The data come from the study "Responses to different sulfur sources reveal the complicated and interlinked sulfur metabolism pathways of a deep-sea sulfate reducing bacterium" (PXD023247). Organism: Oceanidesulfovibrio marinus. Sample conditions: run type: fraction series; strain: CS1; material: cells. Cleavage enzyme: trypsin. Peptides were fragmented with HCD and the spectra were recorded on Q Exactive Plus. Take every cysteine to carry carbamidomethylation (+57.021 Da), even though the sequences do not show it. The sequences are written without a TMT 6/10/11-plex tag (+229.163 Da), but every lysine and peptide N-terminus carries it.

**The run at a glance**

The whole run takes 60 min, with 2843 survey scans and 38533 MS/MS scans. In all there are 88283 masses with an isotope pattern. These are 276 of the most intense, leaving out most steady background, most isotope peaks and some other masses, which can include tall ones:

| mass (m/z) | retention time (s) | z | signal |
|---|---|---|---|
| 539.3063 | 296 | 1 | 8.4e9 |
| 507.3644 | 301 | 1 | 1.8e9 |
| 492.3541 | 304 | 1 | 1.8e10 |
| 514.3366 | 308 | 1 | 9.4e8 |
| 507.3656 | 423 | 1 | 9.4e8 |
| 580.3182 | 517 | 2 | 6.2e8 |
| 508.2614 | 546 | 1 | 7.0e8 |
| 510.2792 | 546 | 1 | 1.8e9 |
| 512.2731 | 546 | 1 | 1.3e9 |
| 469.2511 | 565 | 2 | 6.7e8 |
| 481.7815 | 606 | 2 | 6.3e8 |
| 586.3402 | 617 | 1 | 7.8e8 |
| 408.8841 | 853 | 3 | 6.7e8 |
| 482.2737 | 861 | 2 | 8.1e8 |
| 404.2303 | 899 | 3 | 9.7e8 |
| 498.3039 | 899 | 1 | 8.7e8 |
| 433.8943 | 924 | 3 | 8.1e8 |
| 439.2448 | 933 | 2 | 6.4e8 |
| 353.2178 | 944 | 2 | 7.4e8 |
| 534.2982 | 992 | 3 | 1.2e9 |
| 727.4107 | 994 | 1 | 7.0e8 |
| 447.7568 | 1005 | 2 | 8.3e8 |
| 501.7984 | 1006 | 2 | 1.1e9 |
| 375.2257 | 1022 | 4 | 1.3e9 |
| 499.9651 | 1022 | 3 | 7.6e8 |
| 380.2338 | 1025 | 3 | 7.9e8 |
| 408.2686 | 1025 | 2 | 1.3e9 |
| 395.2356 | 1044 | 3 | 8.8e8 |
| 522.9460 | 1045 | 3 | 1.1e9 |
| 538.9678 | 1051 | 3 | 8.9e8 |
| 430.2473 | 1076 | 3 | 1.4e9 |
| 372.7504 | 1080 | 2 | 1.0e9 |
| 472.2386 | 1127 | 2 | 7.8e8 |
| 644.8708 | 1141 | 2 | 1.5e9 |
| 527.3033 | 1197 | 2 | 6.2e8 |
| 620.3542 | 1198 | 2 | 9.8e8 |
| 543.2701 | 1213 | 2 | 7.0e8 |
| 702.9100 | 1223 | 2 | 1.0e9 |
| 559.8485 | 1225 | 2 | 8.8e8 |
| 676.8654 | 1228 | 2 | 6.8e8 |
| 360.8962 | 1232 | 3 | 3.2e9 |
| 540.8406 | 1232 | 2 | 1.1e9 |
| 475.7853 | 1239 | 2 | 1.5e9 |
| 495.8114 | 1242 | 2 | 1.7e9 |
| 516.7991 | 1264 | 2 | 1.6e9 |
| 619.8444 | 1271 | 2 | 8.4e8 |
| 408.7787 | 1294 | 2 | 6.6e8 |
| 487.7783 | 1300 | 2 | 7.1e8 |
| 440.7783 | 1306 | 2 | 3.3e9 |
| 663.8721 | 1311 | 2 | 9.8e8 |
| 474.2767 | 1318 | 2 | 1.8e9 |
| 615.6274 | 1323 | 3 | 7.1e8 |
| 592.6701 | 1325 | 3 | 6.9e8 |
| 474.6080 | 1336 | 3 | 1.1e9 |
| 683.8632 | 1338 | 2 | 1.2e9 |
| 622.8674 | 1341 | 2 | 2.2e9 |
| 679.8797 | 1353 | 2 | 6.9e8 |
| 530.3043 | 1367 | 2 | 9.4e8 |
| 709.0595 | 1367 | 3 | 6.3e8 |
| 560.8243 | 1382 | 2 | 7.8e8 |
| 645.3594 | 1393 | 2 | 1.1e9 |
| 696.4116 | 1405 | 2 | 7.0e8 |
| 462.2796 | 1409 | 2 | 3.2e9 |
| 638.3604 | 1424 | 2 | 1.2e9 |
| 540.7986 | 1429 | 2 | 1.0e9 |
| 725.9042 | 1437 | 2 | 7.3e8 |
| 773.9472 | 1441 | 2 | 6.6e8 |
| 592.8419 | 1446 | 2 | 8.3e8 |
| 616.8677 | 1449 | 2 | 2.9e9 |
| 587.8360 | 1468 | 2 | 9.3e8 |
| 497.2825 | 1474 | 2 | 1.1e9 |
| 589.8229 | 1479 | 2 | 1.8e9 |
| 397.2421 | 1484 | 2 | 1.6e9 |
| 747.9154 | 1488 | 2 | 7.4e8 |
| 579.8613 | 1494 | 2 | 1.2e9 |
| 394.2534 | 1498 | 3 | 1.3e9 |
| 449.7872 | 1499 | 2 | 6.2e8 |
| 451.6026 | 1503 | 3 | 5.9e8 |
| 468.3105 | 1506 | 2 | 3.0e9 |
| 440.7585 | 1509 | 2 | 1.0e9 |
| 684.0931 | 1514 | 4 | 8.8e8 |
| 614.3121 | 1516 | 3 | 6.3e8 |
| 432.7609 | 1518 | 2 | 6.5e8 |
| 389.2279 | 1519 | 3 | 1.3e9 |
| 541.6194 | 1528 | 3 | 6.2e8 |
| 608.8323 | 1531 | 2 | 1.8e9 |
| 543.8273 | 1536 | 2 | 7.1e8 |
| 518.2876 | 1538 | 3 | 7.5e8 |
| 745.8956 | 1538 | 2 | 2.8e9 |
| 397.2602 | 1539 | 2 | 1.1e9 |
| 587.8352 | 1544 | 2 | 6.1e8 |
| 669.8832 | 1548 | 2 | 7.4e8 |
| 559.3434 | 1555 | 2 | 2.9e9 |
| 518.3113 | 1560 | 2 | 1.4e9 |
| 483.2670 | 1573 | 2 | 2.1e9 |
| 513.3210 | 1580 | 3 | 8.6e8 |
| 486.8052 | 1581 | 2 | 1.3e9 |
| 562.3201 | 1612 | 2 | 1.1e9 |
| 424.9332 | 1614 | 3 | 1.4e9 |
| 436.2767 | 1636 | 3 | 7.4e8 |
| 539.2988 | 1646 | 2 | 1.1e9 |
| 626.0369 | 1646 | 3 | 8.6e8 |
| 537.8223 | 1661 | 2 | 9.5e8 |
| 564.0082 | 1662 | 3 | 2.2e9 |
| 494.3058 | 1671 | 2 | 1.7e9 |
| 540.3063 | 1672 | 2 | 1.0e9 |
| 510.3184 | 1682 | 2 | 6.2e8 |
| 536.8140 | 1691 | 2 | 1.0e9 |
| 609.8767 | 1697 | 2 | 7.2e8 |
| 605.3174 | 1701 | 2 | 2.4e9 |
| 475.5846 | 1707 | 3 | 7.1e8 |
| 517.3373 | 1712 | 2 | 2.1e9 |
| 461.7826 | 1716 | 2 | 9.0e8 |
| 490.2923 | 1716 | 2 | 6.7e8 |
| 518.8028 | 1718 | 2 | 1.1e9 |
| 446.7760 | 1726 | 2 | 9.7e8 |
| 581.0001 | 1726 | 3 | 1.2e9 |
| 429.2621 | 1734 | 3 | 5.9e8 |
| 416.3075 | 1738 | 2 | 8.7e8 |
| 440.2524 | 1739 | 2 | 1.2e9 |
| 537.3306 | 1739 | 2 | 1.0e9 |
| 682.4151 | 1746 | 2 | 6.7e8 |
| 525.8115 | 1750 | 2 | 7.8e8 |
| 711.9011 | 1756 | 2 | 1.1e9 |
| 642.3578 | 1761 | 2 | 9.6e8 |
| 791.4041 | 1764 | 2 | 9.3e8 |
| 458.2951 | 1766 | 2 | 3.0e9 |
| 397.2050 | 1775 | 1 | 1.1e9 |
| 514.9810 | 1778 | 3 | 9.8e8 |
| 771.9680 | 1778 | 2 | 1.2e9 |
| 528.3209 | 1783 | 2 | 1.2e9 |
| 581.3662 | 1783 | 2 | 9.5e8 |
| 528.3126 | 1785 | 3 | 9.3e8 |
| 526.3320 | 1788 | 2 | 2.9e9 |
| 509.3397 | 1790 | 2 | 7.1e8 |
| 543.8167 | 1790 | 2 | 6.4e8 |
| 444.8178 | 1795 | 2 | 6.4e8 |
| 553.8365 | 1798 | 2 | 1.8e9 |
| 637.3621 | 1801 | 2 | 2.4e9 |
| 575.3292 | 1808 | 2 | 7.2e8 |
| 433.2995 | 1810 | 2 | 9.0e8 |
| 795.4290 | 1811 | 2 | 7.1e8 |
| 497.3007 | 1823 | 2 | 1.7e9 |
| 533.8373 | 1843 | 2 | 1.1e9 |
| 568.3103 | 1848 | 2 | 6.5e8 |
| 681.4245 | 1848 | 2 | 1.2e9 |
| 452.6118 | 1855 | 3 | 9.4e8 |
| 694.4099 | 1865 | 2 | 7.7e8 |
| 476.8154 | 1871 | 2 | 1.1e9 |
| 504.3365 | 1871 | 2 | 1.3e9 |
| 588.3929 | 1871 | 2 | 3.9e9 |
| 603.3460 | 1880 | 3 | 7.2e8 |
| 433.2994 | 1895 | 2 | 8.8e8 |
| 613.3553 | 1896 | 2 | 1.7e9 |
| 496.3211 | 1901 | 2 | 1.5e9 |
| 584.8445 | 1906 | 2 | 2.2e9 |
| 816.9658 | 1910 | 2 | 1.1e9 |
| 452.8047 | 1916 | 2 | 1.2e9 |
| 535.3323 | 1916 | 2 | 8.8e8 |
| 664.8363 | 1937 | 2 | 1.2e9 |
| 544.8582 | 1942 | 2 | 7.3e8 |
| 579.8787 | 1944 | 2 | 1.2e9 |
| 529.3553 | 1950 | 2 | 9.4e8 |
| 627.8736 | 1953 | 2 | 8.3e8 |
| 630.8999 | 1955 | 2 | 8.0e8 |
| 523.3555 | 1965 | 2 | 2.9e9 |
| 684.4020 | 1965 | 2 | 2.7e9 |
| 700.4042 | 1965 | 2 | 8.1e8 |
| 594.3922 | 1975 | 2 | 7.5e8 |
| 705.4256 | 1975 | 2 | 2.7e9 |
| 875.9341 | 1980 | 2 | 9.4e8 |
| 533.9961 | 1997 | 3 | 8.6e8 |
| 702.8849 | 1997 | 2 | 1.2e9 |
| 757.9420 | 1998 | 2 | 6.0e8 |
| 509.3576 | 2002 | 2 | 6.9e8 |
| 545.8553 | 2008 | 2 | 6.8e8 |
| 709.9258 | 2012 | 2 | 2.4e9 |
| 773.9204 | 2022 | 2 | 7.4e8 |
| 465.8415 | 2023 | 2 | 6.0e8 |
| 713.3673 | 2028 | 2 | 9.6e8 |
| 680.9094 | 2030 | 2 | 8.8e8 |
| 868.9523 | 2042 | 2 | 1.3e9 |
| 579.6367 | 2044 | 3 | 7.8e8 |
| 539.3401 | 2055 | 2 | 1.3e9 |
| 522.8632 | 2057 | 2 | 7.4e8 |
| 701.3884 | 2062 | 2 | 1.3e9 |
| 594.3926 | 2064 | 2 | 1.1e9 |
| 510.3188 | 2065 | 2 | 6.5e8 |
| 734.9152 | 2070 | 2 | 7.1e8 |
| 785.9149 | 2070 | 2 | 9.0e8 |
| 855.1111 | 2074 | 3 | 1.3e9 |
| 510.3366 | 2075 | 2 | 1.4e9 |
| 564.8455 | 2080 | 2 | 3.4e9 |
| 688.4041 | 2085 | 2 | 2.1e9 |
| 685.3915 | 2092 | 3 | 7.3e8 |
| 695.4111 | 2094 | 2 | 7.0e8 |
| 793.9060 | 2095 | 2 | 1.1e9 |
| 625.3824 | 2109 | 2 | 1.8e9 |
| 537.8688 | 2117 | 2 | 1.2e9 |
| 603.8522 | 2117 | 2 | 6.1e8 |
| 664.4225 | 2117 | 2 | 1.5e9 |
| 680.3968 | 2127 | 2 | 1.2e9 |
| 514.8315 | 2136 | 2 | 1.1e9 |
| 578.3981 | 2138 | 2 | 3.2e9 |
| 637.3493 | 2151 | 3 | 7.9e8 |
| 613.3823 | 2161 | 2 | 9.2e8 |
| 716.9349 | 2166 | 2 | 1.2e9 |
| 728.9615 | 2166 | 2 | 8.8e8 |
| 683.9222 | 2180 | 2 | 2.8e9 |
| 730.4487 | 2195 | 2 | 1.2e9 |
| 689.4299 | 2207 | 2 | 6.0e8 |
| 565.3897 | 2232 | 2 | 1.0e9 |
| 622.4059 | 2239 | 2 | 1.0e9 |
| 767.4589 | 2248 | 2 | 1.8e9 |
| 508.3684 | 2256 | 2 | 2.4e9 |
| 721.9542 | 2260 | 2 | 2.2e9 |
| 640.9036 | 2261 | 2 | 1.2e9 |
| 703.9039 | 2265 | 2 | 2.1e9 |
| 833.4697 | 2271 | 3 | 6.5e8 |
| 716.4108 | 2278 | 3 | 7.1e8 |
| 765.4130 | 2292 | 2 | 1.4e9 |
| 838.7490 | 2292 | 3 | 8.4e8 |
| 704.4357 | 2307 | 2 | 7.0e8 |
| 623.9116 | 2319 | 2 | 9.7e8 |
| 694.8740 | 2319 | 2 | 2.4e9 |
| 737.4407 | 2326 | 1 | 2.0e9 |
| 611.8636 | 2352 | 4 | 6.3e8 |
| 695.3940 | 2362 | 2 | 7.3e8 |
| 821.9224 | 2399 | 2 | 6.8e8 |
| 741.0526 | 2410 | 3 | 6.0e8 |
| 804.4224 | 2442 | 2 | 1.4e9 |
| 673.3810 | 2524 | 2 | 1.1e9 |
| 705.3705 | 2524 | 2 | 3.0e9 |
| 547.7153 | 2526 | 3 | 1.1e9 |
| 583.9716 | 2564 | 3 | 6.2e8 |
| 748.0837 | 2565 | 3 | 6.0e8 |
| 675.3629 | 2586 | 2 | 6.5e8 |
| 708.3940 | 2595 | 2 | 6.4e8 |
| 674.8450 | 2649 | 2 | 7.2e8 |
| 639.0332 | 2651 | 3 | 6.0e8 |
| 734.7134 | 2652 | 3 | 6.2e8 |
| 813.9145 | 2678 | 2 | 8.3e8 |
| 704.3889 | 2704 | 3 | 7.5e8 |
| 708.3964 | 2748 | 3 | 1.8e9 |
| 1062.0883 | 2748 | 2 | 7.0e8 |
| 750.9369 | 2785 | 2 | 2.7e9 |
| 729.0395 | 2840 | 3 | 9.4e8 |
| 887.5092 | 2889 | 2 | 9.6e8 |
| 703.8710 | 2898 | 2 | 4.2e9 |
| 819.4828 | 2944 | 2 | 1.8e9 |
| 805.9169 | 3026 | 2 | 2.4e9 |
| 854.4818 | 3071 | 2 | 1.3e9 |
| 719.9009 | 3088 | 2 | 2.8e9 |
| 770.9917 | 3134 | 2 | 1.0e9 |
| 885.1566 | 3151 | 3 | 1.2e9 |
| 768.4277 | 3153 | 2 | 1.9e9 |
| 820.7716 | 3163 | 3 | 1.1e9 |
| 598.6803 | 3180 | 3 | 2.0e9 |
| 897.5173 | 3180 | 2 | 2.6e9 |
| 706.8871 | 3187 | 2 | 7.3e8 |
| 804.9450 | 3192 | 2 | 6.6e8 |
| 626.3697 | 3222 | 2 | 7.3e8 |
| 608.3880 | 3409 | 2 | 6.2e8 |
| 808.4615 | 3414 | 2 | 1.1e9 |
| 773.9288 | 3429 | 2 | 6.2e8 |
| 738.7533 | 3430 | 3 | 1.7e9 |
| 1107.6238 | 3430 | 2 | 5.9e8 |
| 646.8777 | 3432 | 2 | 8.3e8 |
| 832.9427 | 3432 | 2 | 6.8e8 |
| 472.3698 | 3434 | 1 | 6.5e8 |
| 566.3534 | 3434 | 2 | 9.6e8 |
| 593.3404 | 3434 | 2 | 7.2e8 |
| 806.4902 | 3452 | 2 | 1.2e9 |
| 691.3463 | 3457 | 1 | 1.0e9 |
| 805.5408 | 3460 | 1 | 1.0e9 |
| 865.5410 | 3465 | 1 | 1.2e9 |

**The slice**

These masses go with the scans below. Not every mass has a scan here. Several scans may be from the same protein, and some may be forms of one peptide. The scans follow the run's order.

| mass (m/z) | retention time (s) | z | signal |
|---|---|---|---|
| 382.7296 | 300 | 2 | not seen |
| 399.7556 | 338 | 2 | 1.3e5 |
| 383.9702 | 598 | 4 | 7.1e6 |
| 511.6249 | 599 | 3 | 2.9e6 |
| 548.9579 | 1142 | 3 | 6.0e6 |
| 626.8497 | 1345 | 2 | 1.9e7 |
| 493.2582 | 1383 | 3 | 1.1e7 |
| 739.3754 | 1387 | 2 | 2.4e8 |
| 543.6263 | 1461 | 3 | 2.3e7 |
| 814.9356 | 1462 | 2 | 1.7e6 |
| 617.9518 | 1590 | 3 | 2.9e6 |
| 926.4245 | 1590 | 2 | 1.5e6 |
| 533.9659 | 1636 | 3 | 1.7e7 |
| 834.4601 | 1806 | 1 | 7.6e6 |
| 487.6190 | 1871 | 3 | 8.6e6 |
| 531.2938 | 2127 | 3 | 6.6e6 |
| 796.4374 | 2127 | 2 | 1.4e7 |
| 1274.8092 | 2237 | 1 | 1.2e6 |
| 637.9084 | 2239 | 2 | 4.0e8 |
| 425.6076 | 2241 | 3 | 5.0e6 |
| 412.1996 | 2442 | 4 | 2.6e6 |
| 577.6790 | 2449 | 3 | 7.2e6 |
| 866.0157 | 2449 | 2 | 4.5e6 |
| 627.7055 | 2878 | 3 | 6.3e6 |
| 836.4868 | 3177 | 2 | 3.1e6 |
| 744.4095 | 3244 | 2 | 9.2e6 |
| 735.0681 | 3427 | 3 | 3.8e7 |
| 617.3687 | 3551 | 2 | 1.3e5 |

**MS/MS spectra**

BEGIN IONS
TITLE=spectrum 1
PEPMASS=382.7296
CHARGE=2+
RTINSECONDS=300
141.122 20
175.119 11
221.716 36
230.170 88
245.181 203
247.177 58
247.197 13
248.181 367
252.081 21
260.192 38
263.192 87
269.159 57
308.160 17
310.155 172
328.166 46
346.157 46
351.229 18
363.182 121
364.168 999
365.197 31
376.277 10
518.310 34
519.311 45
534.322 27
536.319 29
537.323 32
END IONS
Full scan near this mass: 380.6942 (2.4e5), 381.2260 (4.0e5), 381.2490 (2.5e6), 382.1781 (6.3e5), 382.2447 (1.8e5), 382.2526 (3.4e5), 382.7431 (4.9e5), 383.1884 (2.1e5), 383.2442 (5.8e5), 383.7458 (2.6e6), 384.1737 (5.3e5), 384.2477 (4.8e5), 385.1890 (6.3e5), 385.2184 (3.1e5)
Rank 1: not identified

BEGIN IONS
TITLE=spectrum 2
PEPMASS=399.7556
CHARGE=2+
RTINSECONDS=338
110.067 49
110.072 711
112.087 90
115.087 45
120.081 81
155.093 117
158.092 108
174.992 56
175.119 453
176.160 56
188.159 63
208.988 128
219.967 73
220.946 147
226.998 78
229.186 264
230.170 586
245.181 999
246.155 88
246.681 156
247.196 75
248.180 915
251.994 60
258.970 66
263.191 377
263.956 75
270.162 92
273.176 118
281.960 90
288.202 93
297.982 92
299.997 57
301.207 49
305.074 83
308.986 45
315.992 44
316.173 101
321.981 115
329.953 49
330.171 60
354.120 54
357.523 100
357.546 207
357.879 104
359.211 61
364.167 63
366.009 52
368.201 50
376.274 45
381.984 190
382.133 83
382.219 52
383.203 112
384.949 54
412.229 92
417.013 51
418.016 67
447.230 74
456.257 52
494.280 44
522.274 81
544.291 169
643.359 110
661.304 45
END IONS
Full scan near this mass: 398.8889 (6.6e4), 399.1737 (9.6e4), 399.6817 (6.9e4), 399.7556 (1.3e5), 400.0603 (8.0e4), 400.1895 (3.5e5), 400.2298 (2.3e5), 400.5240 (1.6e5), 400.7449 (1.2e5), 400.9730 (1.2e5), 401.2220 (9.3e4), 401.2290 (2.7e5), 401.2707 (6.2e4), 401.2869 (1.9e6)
Rank 1: not identified

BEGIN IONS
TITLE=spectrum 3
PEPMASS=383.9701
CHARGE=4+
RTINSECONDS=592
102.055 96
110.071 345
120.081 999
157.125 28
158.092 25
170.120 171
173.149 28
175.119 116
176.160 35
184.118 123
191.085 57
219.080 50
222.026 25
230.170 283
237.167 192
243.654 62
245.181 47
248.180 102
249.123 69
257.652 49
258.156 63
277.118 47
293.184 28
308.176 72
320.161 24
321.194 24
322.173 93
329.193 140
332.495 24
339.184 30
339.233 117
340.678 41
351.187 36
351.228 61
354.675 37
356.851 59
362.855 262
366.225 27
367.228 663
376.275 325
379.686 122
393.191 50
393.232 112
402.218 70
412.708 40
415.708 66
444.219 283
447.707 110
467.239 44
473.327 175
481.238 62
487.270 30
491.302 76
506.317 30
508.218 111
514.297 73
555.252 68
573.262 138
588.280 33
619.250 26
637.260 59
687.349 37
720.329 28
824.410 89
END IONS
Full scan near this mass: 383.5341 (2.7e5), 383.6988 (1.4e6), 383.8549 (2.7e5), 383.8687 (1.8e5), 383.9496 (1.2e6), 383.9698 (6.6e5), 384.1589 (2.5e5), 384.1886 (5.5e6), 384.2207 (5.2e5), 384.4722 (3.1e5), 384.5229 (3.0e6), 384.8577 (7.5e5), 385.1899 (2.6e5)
Rank 1: DGEGVHHVPK
Assignment confidence: 0.99
Fragment matches: 376.275 is y1+, 473.327 is y2+, 237.167 is y2++, 402.218 is b2+, 588.280 is b4+, 687.349 is b5+, 824.410 is b6+, 412.708 is b6++, 481.238 is b7++, 102.055 is Imm-E, 110.071 is Imm-H, 230.170 is intact tag

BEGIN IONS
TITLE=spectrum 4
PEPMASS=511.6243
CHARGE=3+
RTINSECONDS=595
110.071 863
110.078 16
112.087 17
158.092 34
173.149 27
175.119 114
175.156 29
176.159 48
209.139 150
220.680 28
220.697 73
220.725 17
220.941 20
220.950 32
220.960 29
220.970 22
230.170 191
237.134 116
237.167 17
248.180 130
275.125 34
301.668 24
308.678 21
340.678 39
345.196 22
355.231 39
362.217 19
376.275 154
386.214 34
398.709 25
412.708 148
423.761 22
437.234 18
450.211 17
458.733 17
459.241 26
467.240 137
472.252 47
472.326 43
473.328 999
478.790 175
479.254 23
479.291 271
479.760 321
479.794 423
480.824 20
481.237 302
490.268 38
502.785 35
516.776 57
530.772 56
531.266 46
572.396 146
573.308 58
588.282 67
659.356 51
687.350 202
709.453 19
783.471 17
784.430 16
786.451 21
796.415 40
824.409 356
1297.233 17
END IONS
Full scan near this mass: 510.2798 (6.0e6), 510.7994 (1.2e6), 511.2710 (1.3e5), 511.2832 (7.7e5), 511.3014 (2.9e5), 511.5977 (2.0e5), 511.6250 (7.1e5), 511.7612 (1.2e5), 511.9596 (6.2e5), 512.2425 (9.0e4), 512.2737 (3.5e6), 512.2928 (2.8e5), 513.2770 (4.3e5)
Same neutral mass as scan 3, in a different charge state and at about the same time. Recurring here: scan 3's b4+, b5+, b6+, b6++, b7++, y1+, y2+ and y2++.
Rank 1: DGEGVHHVPK
Assignment confidence: 0.99
Fragment matches: 376.275 is y1+, 473.328 is y2+, 237.167 is y2++, 572.396 is y3+, 709.453 is y4+, 355.231 is y4++, 423.761 is y5++, 345.196 is b1+, 588.282 is b4+, 687.350 is b5+, 824.409 is b6+, 412.708 is b6++, 481.237 is b7++, 530.772 is b8++, 659.356 is a5+, 796.415 is a6+, 209.139 is int. VH-CO, 237.134 is int. VH, 275.125 is int. HH, 110.071 is Imm-H, 230.170 is intact tag

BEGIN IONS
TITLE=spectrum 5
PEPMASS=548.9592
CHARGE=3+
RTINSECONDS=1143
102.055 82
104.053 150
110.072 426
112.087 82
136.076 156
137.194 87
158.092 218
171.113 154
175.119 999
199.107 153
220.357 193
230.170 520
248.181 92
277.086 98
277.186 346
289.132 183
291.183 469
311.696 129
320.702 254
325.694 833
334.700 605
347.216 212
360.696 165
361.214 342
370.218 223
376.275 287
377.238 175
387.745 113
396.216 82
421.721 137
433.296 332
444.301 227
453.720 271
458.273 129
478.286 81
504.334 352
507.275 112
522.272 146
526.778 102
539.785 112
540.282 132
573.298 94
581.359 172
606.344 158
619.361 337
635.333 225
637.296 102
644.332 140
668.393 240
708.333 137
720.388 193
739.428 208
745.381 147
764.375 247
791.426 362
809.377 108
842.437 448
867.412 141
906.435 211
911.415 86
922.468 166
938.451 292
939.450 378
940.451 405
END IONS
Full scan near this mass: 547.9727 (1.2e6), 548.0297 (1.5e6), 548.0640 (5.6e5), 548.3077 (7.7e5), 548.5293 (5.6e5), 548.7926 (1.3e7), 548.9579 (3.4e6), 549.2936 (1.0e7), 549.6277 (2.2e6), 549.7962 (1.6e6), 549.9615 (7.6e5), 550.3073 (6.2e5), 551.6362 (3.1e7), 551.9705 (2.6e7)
Rank 1: LTHSAPTADLSM(ox)R
Assignment confidence: 0.99
Fragment matches: 175.119 is y1+, 522.272 is y4+, 637.296 is y5+, 708.333 is y6+, 809.377 is y7+, 906.435 is y8+, 453.720 is y8++, 444.301 is b2+, 581.359 is b3+, 291.183 is b3++, 668.393 is b4+, 334.700 is b4++, 739.428 is b5+, 370.218 is b5++, 158.092 is y1-NH3+, 458.273 is y4-CH4SO+, 573.298 is y5-CH4SO+, 644.332 is y6-CH4SO+, 745.381 is y7-CH4SO+, 842.437 is y8-CH4SO+, 421.721 is y8-CH4SO++, 325.694 is b4-H2O++, 361.214 is b5-H2O++, 171.113 is int. PT-CO, 199.107 is int. PT, 104.053 is Imm-M, 110.072 is Imm-H, 112.087 is Imm-R-NH3, 230.170 is intact tag
Probable second peptide in the scan: FTQNAMR, charge 2, m/z 548.79; its peaks: 478.286 is b2+, 606.344 is b3+, 720.388 is b4+, 791.426 is b5+, 922.468 is b6+

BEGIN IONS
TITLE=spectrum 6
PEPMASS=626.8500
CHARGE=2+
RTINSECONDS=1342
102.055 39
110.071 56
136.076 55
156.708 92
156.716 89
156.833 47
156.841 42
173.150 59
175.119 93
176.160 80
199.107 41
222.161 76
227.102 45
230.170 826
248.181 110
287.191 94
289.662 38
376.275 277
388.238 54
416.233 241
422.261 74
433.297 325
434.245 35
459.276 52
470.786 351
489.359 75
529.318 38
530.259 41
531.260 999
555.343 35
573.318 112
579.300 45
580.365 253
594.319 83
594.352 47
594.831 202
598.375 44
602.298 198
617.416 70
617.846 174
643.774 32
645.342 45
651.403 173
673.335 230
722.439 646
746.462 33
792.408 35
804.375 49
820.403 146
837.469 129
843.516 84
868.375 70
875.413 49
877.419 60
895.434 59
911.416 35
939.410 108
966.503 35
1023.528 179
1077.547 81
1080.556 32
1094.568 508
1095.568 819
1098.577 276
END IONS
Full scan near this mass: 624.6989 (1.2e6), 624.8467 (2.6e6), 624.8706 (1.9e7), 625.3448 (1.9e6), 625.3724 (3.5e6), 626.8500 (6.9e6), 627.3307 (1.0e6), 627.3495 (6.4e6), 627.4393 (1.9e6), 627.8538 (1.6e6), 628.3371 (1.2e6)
Rank 1: GEDAAFGK
Assignment confidence: 0.99
Fragment matches: 376.275 is y1+, 433.297 is y2+, 580.365 is y3+, 651.403 is y4+, 722.439 is y5+, 837.469 is y6+, 966.503 is y7+, 287.191 is b1+, 416.233 is b2+, 531.260 is b3+, 602.298 is b4+, 673.335 is b5+, 820.403 is b6+, 877.419 is b7+, 388.238 is a2+, 645.342 is a5+, 792.408 is a6+, 617.846 is precursor-H2O++, 102.055 is Imm-E, 230.170 is intact tag

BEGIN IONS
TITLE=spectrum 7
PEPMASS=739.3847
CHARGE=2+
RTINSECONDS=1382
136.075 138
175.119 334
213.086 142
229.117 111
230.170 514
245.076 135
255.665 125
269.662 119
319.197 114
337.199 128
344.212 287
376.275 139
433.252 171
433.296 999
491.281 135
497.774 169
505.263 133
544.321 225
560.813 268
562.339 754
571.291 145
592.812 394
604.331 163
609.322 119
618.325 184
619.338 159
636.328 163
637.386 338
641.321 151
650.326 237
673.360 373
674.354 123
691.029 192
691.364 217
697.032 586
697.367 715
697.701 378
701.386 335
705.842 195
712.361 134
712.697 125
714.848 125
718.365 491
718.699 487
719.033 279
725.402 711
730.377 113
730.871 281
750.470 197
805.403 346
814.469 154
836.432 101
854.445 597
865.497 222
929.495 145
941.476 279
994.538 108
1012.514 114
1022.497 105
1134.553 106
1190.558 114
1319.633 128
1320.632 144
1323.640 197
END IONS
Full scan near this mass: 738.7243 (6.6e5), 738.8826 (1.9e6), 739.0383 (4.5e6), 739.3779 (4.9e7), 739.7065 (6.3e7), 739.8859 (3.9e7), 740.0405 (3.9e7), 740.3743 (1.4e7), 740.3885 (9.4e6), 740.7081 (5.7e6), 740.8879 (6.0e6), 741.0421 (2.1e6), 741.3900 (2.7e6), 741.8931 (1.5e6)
Rank 1: NFQADEAANIR
Assignment confidence: 0.99
Fragment matches: 175.119 is y1+, 544.321 is y5+, 673.360 is y6+, 1134.553 is y10+, 344.212 is b1+, 491.281 is b2+, 619.338 is b3+, 805.403 is b5+, 1190.558 is b9+, 730.377 is precursor-H2O++, 730.871 is precursor-NH3++, 230.170 is intact tag

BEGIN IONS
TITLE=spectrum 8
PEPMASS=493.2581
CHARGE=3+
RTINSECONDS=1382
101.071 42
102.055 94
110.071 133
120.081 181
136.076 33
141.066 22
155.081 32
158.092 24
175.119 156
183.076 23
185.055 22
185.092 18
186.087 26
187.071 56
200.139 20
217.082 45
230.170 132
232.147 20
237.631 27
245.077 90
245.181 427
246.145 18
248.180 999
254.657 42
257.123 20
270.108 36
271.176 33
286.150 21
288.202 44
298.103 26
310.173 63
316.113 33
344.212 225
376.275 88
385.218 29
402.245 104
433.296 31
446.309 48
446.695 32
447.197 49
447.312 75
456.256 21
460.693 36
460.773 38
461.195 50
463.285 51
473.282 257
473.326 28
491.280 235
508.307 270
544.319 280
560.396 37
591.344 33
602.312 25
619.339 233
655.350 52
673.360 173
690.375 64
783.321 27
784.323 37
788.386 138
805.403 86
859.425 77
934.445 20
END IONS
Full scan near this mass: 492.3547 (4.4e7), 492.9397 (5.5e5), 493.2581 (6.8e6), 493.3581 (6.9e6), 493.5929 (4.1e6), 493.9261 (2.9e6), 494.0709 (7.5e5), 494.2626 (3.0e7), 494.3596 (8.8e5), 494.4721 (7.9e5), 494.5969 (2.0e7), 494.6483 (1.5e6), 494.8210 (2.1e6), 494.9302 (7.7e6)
Same neutral mass as scan 7, in a different charge state and at about the same time. The peaks in common include scan 7's b1+, b2+, b3+, b5+, y1+, y5+ and y6+.
Rank 1: NFQADEAANIR
Assignment confidence: 0.99
Fragment matches: 175.119 is y1+, 288.202 is y2+, 402.245 is y3+, 473.282 is y4+, 544.319 is y5+, 673.360 is y6+, 788.386 is y7+, 859.425 is y8+, 344.212 is b1+, 491.280 is b2+, 619.339 is b3+, 690.375 is b4+, 805.403 is b5+, 934.445 is b6+, 158.092 is y1-NH3+, 271.176 is y2-NH3+, 385.218 is y3-NH3+, 456.256 is y4-NH3+, 655.350 is y6-H2O+, 602.312 is b3-NH3+, 463.285 is a2+, 591.344 is a3+, 186.087 is int. AN, 187.071 is int. AD, 217.082 is int. DE-CO, 245.077 is int. DE, 257.123 is int. AAN, 298.103 is int. ADE-H2O, 316.113 is int. ADE, 101.071 is Imm-Q, 102.055 is Imm-E, 120.081 is Imm-F, 230.170 is intact tag

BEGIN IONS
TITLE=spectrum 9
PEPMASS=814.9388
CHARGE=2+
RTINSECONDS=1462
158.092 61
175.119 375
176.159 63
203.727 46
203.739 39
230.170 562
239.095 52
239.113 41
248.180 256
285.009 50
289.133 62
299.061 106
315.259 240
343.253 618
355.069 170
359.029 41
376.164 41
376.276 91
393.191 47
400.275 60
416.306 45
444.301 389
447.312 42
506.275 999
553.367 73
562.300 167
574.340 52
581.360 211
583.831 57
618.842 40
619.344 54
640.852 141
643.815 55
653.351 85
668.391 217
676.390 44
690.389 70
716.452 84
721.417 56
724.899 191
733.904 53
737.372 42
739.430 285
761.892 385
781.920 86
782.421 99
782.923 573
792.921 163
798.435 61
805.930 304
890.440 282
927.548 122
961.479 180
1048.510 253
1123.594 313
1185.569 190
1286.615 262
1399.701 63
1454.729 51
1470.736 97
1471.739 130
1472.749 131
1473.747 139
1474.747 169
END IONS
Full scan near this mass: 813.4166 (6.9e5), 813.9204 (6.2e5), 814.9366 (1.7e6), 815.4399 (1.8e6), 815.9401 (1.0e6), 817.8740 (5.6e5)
Compared with scan 5, this peptide measures about 15.99 Da lighter. Recurring here: that scan's b2+, b3+, b4+, b5+ and y1+. Shifted by that mass: scan 5's y4+ to 506.275, y8+ to 890.440.
Rank 1: LTHSAPTADLSMR
Assignment confidence: 0.99
Fragment matches: 175.119 is y1+, 393.191 is y3+, 506.275 is y4+, 890.440 is y8+, 961.479 is y9+, 1048.510 is y10+, 1185.569 is y11+, 1286.615 is y12+, 643.815 is y12++, 343.253 is b1+, 444.301 is b2+, 581.360 is b3+, 668.391 is b4+, 739.430 is b5+, 1123.594 is b9+, 562.300 is b9++, 618.842 is b10++, 158.092 is y1-NH3+, 289.133 is y2-NH3+, 376.164 is y3-NH3+, 721.417 is b5-H2O+, 653.351 is b11-H2O++, 315.259 is a1+, 416.306 is a2+, 553.367 is a3+, 805.930 is precursor-H2O++, 239.113 is int. TH, 230.170 is intact tag, 619.344 is b10++ M+1

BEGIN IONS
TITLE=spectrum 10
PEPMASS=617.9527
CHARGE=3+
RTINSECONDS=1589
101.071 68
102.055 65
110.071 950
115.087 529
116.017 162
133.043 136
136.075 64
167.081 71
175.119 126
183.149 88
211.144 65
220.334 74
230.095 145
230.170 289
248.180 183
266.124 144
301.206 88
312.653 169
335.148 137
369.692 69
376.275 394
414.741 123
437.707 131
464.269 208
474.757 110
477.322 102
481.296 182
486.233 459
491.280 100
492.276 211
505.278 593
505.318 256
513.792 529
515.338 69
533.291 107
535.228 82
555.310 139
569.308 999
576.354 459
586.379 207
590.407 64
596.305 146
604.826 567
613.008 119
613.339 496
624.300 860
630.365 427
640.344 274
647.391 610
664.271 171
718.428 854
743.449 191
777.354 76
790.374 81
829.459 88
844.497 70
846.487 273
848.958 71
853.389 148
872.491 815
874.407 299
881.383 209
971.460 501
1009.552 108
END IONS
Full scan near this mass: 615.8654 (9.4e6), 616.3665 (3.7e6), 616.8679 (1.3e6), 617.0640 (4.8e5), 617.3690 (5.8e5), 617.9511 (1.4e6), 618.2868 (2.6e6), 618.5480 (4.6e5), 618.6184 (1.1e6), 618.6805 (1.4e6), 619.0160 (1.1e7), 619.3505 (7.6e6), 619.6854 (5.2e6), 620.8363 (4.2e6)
Rank 1: AYCPCPPIEAECR
Assignment confidence: 0.99
Fragment matches: 175.119 is y1+, 335.148 is y2+, 535.228 is y4+, 664.271 is y5+, 777.354 is y6+, 874.407 is y7+, 437.707 is y7++, 971.460 is y8+, 486.233 is y8++, 301.206 is b1+, 464.269 is b2+, 624.300 is b3+, 881.383 is b5+, 596.305 is a3+, 853.389 is a5+, 102.055 is Imm-E, 133.043 is Imm-C(cam), 136.075 is Imm-Y, 230.170 is intact tag

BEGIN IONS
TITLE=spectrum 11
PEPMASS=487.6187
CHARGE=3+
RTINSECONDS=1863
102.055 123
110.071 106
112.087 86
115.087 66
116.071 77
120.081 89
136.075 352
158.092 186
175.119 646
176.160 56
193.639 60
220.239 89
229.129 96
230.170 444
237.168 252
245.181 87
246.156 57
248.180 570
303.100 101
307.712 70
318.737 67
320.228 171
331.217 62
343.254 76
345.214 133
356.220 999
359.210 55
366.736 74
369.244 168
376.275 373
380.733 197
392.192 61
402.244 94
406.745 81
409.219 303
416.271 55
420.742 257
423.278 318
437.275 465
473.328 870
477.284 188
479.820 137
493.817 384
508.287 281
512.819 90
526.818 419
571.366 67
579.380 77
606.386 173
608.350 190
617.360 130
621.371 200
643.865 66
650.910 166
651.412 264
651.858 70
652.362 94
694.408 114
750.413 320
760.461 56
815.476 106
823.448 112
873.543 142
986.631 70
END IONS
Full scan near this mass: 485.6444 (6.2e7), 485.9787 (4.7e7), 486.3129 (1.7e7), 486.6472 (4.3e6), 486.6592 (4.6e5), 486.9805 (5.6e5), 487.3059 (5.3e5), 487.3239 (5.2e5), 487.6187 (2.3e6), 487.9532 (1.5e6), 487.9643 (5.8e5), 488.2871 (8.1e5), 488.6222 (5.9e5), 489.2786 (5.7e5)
Rank 1: RPLDELVYAR
Assignment confidence: 0.99
Fragment matches: 175.119 is y1+, 246.156 is y2+, 409.219 is y3+, 508.287 is y4+, 621.371 is y5+, 750.413 is y6+, 193.639 is b1++, 356.220 is b4++, 420.742 is b5++, 477.284 is b6++, 526.818 is b7++, 608.350 is b8++, 643.865 is b9++, 158.092 is y1-NH3+, 229.129 is y2-NH3+, 392.192 is y3-NH3+, 579.380 is b3-NH3+, 694.408 is b4-NH3+, 823.448 is b5-NH3+, 102.055 is Imm-E, 112.087 is Imm-R-NH3, 136.075 is Imm-Y, 230.170 is intact tag

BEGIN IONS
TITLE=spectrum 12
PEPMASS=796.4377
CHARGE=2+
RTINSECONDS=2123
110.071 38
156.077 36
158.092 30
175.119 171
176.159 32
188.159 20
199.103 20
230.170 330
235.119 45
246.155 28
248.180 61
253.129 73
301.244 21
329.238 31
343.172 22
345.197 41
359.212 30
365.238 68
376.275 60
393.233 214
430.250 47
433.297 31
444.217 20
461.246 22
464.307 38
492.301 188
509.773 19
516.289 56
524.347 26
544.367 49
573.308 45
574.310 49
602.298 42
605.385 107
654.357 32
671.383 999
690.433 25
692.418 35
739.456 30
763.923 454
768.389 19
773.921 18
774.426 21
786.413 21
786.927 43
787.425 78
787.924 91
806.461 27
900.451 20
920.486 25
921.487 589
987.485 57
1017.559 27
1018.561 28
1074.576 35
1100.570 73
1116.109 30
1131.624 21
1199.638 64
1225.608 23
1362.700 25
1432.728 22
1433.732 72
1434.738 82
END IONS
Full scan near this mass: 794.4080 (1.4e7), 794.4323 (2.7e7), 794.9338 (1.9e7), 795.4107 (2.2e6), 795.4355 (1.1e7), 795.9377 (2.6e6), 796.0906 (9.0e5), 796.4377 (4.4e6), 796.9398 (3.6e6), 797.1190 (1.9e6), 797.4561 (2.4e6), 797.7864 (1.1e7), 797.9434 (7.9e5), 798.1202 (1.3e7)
Rank 1: YVLSNDPLTNAR
Assignment confidence: 0.99
Fragment matches: 175.119 is y1+, 246.155 is y2+, 461.246 is y4+, 671.383 is y6+, 786.413 is y7+, 900.451 is y8+, 987.485 is y9+, 1100.570 is y10+, 1199.638 is y11+, 393.233 is b1+, 492.301 is b2+, 605.385 is b3+, 692.418 is b4+, 806.461 is b5+, 921.487 is b6+, 1131.624 is b8+, 158.092 is y1-NH3+, 343.172 is y3-NH3+, 444.217 is y4-NH3+, 654.357 is y6-NH3+, 365.238 is a1+, 464.307 is a2+, 787.425 is precursor-H2O++, 787.924 is precursor-NH3++, 230.170 is intact tag

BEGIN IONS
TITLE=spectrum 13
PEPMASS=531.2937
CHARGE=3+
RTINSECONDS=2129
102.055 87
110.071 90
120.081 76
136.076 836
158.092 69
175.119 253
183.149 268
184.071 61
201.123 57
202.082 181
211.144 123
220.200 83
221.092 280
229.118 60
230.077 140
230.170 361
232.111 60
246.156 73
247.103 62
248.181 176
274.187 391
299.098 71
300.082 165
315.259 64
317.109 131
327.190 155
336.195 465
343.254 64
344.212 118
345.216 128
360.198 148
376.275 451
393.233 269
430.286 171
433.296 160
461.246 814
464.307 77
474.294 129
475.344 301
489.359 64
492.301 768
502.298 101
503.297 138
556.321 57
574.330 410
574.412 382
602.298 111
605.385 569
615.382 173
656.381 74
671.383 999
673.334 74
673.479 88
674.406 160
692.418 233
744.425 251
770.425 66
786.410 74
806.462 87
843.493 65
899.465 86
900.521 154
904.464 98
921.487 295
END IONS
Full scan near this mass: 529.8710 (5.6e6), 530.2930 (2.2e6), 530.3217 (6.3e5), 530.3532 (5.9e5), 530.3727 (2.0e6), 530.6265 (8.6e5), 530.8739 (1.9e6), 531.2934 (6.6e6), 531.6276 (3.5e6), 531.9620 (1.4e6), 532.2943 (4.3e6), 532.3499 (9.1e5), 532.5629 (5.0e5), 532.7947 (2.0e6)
Same neutral mass as scan 12, at another charge and at about the same time. Recurring here: scan 12's b4+, b5+, b6+, y1+, y2+, y4+, y6+ and y7+.
Rank 1: YVLSNDPLTNAR
Assignment confidence: 0.99
Fragment matches: 175.119 is y1+, 246.156 is y2+, 360.198 is y3+, 461.246 is y4+, 574.330 is y5+, 671.383 is y6+, 336.195 is y6++, 786.410 is y7+, 393.233 is b1+, 492.301 is b2+, 605.385 is b3+, 692.418 is b4+, 806.462 is b5+, 921.487 is b6+, 158.092 is y1-NH3+, 556.321 is y5-H2O+, 327.190 is y6-H2O++, 474.294 is b2-H2O+, 674.406 is b4-H2O+, 904.464 is b6-NH3+, 464.307 is a2+, 183.149 is int. PL-CO, 184.071 is int. SN-H2O, 201.123 is int. LS, 202.082 is int. SN, 211.144 is int. PL, 230.077 is int. ND, 299.098 is int. SND-H2O, 317.109 is int. SND, 136.076 is Imm-Y, 230.170 is intact tag

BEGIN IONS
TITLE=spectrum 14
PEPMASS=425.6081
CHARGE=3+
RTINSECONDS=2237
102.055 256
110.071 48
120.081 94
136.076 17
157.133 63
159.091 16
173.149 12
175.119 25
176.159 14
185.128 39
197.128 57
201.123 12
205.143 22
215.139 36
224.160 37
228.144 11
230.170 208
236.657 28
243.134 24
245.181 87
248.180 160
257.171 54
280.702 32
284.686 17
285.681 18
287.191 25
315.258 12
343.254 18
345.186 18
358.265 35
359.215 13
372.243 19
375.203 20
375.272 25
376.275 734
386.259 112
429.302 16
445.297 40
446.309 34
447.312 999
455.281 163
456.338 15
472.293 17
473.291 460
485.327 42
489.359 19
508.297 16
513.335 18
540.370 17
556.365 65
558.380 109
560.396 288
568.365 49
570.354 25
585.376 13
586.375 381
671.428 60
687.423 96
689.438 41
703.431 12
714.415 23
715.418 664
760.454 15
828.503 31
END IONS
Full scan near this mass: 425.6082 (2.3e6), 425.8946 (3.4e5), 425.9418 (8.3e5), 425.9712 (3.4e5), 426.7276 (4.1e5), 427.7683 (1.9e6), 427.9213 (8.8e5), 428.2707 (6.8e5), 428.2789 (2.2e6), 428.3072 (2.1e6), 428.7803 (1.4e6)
Rank 1: GVSLELAK
Assignment confidence: 0.99
Fragment matches: 376.275 is y1+, 447.312 is y2+, 224.160 is y2++, 560.396 is y3+, 280.702 is y3++, 689.438 is y4+, 287.191 is b1+, 386.259 is b2+, 473.291 is b3+, 586.375 is b4+, 715.418 is b5+, 828.503 is b6+, 429.302 is y2-H2O+, 671.428 is y4-H2O+, 455.281 is b3-H2O+, 568.365 is b4-H2O+, 358.265 is a2+, 445.297 is a3+, 558.380 is a4+, 687.423 is a5+, 157.133 is int. LA-CO, 185.128 is int. LA, 201.123 is int. SL, 215.139 is int. LE-CO, 243.134 is int. LE, 102.055 is Imm-E, 230.170 is intact tag

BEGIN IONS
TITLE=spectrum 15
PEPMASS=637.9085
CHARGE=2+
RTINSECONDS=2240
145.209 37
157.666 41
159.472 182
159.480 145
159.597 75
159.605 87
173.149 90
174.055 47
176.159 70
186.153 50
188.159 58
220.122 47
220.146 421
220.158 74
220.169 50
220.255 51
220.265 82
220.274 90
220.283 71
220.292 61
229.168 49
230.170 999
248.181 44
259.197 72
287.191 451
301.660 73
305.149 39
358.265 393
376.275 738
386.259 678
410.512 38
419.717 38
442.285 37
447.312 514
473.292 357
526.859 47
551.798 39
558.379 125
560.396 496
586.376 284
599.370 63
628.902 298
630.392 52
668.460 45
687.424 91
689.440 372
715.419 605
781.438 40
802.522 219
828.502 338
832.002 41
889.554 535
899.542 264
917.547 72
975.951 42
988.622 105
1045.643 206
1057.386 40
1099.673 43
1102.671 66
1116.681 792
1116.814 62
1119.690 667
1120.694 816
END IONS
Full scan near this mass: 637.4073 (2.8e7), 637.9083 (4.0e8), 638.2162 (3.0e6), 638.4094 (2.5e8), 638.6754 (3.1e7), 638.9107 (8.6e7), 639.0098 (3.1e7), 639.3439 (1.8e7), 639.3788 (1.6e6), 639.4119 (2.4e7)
The same neutral mass as scan 14, in a different charge state and at about the same time. Shared peaks include that scan's b3+, b4+, b5+, b6+, y1+, y2+, y3+ and y4+.
Rank 1: GVSLELAK
Assignment confidence: 0.99
Fragment matches: 376.275 is y1+, 447.312 is y2+, 560.396 is y3+, 689.440 is y4+, 802.522 is y5+, 889.554 is y6+, 988.622 is y7+, 287.191 is b1+, 386.259 is b2+, 473.292 is b3+, 586.376 is b4+, 715.419 is b5+, 828.502 is b6+, 899.542 is b7+, 259.197 is a1+, 358.265 is a2+, 558.379 is a4+, 687.424 is a5+, 628.902 is precursor-H2O++, 230.170 is intact tag

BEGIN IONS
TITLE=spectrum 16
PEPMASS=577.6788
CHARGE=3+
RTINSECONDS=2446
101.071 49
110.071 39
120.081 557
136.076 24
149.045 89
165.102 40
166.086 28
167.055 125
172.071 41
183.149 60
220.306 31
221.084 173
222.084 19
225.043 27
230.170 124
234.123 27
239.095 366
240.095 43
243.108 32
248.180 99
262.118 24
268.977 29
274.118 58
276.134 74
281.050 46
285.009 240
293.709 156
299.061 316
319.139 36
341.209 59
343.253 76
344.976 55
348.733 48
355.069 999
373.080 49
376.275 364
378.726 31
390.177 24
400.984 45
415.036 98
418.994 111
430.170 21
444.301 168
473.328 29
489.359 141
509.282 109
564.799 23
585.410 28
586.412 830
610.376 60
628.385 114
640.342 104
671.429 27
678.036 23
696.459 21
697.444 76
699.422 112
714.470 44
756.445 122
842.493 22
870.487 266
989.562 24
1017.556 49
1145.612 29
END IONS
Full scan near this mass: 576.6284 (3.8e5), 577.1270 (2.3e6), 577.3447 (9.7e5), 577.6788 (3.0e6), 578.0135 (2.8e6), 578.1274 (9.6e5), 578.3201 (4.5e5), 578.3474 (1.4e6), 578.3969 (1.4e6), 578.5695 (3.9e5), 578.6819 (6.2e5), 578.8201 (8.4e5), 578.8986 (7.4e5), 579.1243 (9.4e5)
Rank 1: LTPSAGNFQPLK
Assignment confidence: 0.99
Fragment matches: 376.275 is y1+, 489.359 is y2+, 586.412 is y3+, 293.709 is y3++, 714.470 is y4+, 343.253 is b1+, 444.301 is b2+, 628.385 is b4+, 699.422 is b5+, 756.445 is b6+, 870.487 is b7+, 1017.556 is b8+, 1145.612 is b9+, 696.459 is y4-H2O+, 697.444 is y4-NH3+, 610.376 is b4-H2O+, 671.429 is a5+, 842.493 is a7+, 989.562 is a8+, 172.071 is int. GN, 234.123 is int. NF-CO, 243.108 is int. AGN, 262.118 is int. NF, 276.134 is int. FQ, 319.139 is int. GNF, 390.177 is int. NFQ, 101.071 is Imm-Q, 120.081 is Imm-F, 230.170 is intact tag

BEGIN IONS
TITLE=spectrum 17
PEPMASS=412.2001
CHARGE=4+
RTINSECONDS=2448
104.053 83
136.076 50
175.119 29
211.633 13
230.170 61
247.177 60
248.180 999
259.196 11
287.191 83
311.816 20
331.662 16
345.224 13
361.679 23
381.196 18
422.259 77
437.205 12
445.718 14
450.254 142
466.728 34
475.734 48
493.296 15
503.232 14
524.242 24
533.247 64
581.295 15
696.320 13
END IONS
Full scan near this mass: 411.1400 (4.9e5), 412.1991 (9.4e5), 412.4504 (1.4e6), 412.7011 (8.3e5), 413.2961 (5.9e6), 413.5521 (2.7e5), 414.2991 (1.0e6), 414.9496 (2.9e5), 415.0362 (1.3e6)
Rank 1: not identified

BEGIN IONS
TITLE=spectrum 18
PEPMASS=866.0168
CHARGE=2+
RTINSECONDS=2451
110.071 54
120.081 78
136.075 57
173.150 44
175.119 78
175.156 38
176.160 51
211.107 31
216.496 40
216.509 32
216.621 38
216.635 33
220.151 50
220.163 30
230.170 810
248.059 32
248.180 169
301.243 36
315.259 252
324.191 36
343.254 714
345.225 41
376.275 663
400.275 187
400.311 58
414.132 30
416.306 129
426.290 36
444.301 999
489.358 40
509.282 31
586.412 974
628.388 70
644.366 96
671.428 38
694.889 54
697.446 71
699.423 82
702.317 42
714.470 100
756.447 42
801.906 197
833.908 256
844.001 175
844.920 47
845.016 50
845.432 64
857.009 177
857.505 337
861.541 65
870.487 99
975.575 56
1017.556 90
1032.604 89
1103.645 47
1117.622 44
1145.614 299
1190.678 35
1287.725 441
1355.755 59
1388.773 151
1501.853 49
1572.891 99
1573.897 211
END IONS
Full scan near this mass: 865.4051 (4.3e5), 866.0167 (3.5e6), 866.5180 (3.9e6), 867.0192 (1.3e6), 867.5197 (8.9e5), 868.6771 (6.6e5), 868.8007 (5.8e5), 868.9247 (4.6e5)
The same neutral mass as scan 16, at another charge and at about the same time. The peaks in common include scan 16's b6+, b7+, b8+, b9+, y1+, y2+, y3+ and y4+.
Rank 1: LTPSAGNFQPLK
Assignment confidence: 0.99
Fragment matches: 376.275 is y1+, 489.358 is y2+, 586.412 is y3+, 714.470 is y4+, 861.541 is y5+, 975.575 is y6+, 1032.604 is y7+, 1103.645 is y8+, 1190.678 is y9+, 1287.725 is y10+, 644.366 is y10++, 1388.773 is y11+, 694.889 is y11++, 343.254 is b1+, 444.301 is b2+, 628.388 is b4+, 699.423 is b5+, 756.447 is b6+, 870.487 is b7+, 1017.556 is b8+, 1145.614 is b9+, 1355.755 is b11+, 697.446 is y4-NH3+, 426.290 is b2-H2O+, 315.259 is a1+, 416.306 is a2+, 671.428 is a5+, 1117.622 is a9+, 857.009 is precursor-H2O++, 857.505 is precursor-NH3++, 120.081 is Imm-F, 230.170 is intact tag

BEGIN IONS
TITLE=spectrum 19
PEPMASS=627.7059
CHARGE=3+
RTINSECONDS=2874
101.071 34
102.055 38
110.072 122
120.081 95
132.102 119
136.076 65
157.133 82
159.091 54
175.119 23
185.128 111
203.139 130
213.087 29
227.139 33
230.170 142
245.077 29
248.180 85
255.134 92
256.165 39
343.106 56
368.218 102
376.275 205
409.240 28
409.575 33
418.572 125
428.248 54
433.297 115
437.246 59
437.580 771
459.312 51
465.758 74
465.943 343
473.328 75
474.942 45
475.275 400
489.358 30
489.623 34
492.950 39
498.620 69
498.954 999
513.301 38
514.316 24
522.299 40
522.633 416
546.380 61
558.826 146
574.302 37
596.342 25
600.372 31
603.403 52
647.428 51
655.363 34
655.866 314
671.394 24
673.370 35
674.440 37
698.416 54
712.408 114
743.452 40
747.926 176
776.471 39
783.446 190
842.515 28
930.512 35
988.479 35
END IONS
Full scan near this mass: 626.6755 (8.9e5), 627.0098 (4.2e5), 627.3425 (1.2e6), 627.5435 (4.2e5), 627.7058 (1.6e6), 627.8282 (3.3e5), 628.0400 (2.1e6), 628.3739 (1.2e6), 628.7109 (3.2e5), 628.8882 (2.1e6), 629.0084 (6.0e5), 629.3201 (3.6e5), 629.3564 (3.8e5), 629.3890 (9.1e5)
Rank 1: KVEWDHGIAALAL
Assignment confidence: 0.99
Fragment matches: 132.102 is y1+, 203.139 is y2+, 558.826 is b5++, 655.866 is b7++, 712.408 is b8++, 747.926 is b9++, 783.446 is b10++, 185.128 is y2-H2O+, 102.055 is Imm-E, 110.072 is Imm-H, 159.091 is Imm-W, 230.170 is intact tag

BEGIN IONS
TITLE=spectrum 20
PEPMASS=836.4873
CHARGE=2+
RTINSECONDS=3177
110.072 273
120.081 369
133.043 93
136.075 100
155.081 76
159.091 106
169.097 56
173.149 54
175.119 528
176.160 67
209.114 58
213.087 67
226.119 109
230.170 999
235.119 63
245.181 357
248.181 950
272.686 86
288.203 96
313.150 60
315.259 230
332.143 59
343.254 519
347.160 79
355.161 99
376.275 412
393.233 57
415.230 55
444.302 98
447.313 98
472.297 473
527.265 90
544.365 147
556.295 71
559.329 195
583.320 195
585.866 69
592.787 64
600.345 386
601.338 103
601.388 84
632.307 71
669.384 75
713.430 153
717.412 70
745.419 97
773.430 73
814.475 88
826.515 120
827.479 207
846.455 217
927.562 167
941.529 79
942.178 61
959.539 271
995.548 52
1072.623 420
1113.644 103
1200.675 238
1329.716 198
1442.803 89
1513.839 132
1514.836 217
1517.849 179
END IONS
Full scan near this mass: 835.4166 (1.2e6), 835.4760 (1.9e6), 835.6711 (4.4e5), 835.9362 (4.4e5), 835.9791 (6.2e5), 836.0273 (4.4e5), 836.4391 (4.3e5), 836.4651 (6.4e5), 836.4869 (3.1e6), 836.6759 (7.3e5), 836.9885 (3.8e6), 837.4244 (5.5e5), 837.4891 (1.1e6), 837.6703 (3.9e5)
Rank 1: LESWTLLPAGSLR
Assignment confidence: 0.99
Fragment matches: 175.119 is y1+, 288.203 is y2+, 600.345 is y6+, 713.430 is y7+, 826.515 is y8+, 927.562 is y9+, 1113.644 is y10+, 1200.675 is y11+, 1329.716 is y12+, 343.254 is b1+, 472.297 is b2+, 559.329 is b3+, 846.455 is b5+, 959.539 is b6+, 1072.623 is b7+, 415.230 is y4-NH3+, 583.320 is y6-NH3+, 941.529 is b6-H2O+, 315.259 is a1+, 444.302 is a2+, 827.479 is precursor-H2O++, 169.097 is int. PA, 226.119 is int. PAG, 313.150 is int. PAGS, 159.091 is Imm-W, 230.170 is intact tag

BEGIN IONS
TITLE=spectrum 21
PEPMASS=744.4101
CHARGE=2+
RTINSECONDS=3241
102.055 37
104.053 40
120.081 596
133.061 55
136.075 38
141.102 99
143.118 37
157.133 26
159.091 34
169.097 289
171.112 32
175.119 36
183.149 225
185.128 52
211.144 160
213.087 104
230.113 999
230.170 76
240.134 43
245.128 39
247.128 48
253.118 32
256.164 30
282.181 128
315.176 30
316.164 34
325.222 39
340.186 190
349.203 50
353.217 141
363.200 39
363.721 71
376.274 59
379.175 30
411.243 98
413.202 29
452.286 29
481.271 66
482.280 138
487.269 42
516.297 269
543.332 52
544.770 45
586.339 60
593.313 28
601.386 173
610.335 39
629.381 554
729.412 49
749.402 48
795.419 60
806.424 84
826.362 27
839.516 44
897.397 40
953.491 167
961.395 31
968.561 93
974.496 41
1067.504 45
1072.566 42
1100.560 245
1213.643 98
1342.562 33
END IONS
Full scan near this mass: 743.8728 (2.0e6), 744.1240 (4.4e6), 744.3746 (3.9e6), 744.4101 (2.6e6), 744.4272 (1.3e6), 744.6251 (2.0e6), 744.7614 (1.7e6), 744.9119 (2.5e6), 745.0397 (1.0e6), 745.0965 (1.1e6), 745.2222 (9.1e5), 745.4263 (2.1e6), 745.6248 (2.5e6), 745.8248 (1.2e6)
Rank 1: no reliable match
A peptide near this m/z would explain some peaks: TAGGIPIEFPAIAVCDGLAMNHEGM(ox)R, charge 4, m/z 743.87; its peaks: 175.119 is y1+, 379.175 is y3+, 516.297 is b4+, 629.381 is b5+, 839.516 is b7+, 961.395 is y8+, 968.561 is b8+

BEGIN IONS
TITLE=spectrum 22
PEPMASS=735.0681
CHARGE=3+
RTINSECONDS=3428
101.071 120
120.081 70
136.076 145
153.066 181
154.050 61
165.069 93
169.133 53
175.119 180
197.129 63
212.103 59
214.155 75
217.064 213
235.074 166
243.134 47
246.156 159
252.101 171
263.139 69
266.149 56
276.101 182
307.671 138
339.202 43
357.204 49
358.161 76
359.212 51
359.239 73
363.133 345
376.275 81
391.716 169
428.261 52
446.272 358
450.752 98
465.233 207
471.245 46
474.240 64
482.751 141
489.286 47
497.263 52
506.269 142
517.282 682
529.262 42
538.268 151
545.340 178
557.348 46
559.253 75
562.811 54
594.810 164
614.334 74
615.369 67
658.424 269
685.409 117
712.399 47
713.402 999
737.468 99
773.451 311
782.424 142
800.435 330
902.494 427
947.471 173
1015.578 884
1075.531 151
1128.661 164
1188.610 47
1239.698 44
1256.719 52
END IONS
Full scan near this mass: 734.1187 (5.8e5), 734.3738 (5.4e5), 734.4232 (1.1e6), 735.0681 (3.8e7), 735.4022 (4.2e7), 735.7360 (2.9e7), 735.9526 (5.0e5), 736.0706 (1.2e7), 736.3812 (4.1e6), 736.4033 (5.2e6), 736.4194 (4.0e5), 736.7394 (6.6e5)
Rank 1: ESAPVSM(ox)QILEDLVSIAR
Assignment confidence: 0.99
Fragment matches: 175.119 is y1+, 246.156 is y2+, 359.239 is y3+, 446.272 is y4+, 545.340 is y5+, 658.424 is y6+, 773.451 is y7+, 902.494 is y8+, 1015.578 is y9+, 1128.661 is y10+, 1256.719 is y11+, 359.212 is b1+, 517.282 is b3+, 614.334 is b4+, 713.402 is b5+, 800.435 is b6+, 947.471 is b7+, 1075.531 is b8+, 1188.610 is b9+, 428.261 is y4-H2O+, 1239.698 is y11-NH3+, 782.424 is b6-H2O+, 489.286 is a3+, 685.409 is a5+, 169.133 is int. PV-CO, 197.129 is int. PV, 217.064 is int. SM(ox)-H2O, 235.074 is int. SM(ox), 243.134 is int. LE, 276.101 is int. M(ox)Q, 358.161 is int. LED, 363.133 is int. SM(ox)Q, 471.245 is int. ILED, 559.253 is int. PVSM(ox)Q, 101.071 is Imm-Q

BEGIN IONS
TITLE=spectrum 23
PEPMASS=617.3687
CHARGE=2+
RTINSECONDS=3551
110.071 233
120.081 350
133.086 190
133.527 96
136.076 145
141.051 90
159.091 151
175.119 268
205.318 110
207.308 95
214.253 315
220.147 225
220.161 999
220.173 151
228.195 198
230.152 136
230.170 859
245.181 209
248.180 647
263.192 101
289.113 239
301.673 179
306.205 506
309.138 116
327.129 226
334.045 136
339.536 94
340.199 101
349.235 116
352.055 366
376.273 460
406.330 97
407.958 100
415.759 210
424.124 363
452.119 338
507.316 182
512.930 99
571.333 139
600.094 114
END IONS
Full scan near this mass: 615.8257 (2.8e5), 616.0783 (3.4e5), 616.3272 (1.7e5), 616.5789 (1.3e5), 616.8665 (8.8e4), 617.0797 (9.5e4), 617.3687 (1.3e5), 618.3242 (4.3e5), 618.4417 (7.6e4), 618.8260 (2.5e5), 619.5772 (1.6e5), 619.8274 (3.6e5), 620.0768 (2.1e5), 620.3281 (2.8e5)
Rank 1: unidentified

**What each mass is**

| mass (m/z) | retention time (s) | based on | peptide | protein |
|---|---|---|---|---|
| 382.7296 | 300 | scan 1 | not assigned | - |
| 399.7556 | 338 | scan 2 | not assigned | - |
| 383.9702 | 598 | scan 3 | DGEGVHHVPK | Nitroreductase (A0A6P1ZFG6) |
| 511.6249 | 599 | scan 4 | DGEGVHHVPK | Nitroreductase (A0A6P1ZFG6) |
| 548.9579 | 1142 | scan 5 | LTHSAPTADLSM(ox)R | nadC |
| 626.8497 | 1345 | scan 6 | GEDAAFGK | Flavocytochrome c (A0ABX6NBZ4) |
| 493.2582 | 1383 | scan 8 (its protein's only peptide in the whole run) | NFQADEAANIR | DUF4189 domain-containing protein (A0ABX6NED9) (rests on one peptide) |
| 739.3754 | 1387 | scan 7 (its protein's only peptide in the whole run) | NFQADEAANIR | DUF4189 domain-containing protein (A0ABX6NED9) (rests on one peptide) |
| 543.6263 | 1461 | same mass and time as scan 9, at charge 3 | LTHSAPTADLSMR | nadC |
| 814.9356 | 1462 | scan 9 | LTHSAPTADLSMR | nadC |
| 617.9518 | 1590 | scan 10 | AYCPCPPIEAECR | nadC |
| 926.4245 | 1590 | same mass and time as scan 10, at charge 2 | AYCPCPPIEAECR | nadC |
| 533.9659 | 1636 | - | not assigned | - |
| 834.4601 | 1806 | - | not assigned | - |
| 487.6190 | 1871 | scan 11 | RPLDELVYAR | Nitroreductase (A0A6P1ZFG6) |
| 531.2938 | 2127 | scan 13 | YVLSNDPLTNAR | Nitroreductase (A0A6P1ZFG6) |
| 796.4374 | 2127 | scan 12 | YVLSNDPLTNAR | Nitroreductase (A0A6P1ZFG6) |
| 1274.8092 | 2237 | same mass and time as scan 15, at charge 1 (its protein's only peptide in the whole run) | GVSLELAK | rplP (rests on one peptide) |
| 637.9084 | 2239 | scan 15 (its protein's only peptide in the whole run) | GVSLELAK | rplP (rests on one peptide) |
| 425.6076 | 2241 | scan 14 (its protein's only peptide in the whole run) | GVSLELAK | rplP (rests on one peptide) |
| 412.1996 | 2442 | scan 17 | not assigned | - |
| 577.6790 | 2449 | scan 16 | LTPSAGNFQPLK | Nitroreductase (A0A6P1ZFG6) |
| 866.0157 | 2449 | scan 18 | LTPSAGNFQPLK | Nitroreductase (A0A6P1ZFG6) |
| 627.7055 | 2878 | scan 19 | KVEWDHGIAALAL | Nitroreductase (A0A6P1ZFG6) |
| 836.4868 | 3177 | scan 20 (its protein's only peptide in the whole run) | LESWTLLPAGSLR | Secreted protein (A0ABX6NHZ5) (rests on one peptide) |
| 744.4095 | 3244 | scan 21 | not assigned | - |
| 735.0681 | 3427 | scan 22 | ESAPVSM(ox)QILEDLVSIAR | Nitroreductase (A0A6P1ZFG6) |
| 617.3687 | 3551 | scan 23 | not assigned | - |

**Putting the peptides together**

- Scans 3, 4, 11, 12, 13, 16, 18, 19 and 22: 6 peptides of Nitroreductase (DQK91_11950, A0A6P1ZFG6). These scans cover residues 22-63, 101-113 and 176-195 of its 202 residues.
- Scans 5, 9 and 10: 2 peptides of nicotinate-nucleotide diphosphorylase (carboxylating) (nadC, A0ABX6ND01). These scans cover residues 202-214 and 280-292 of its 297 residues.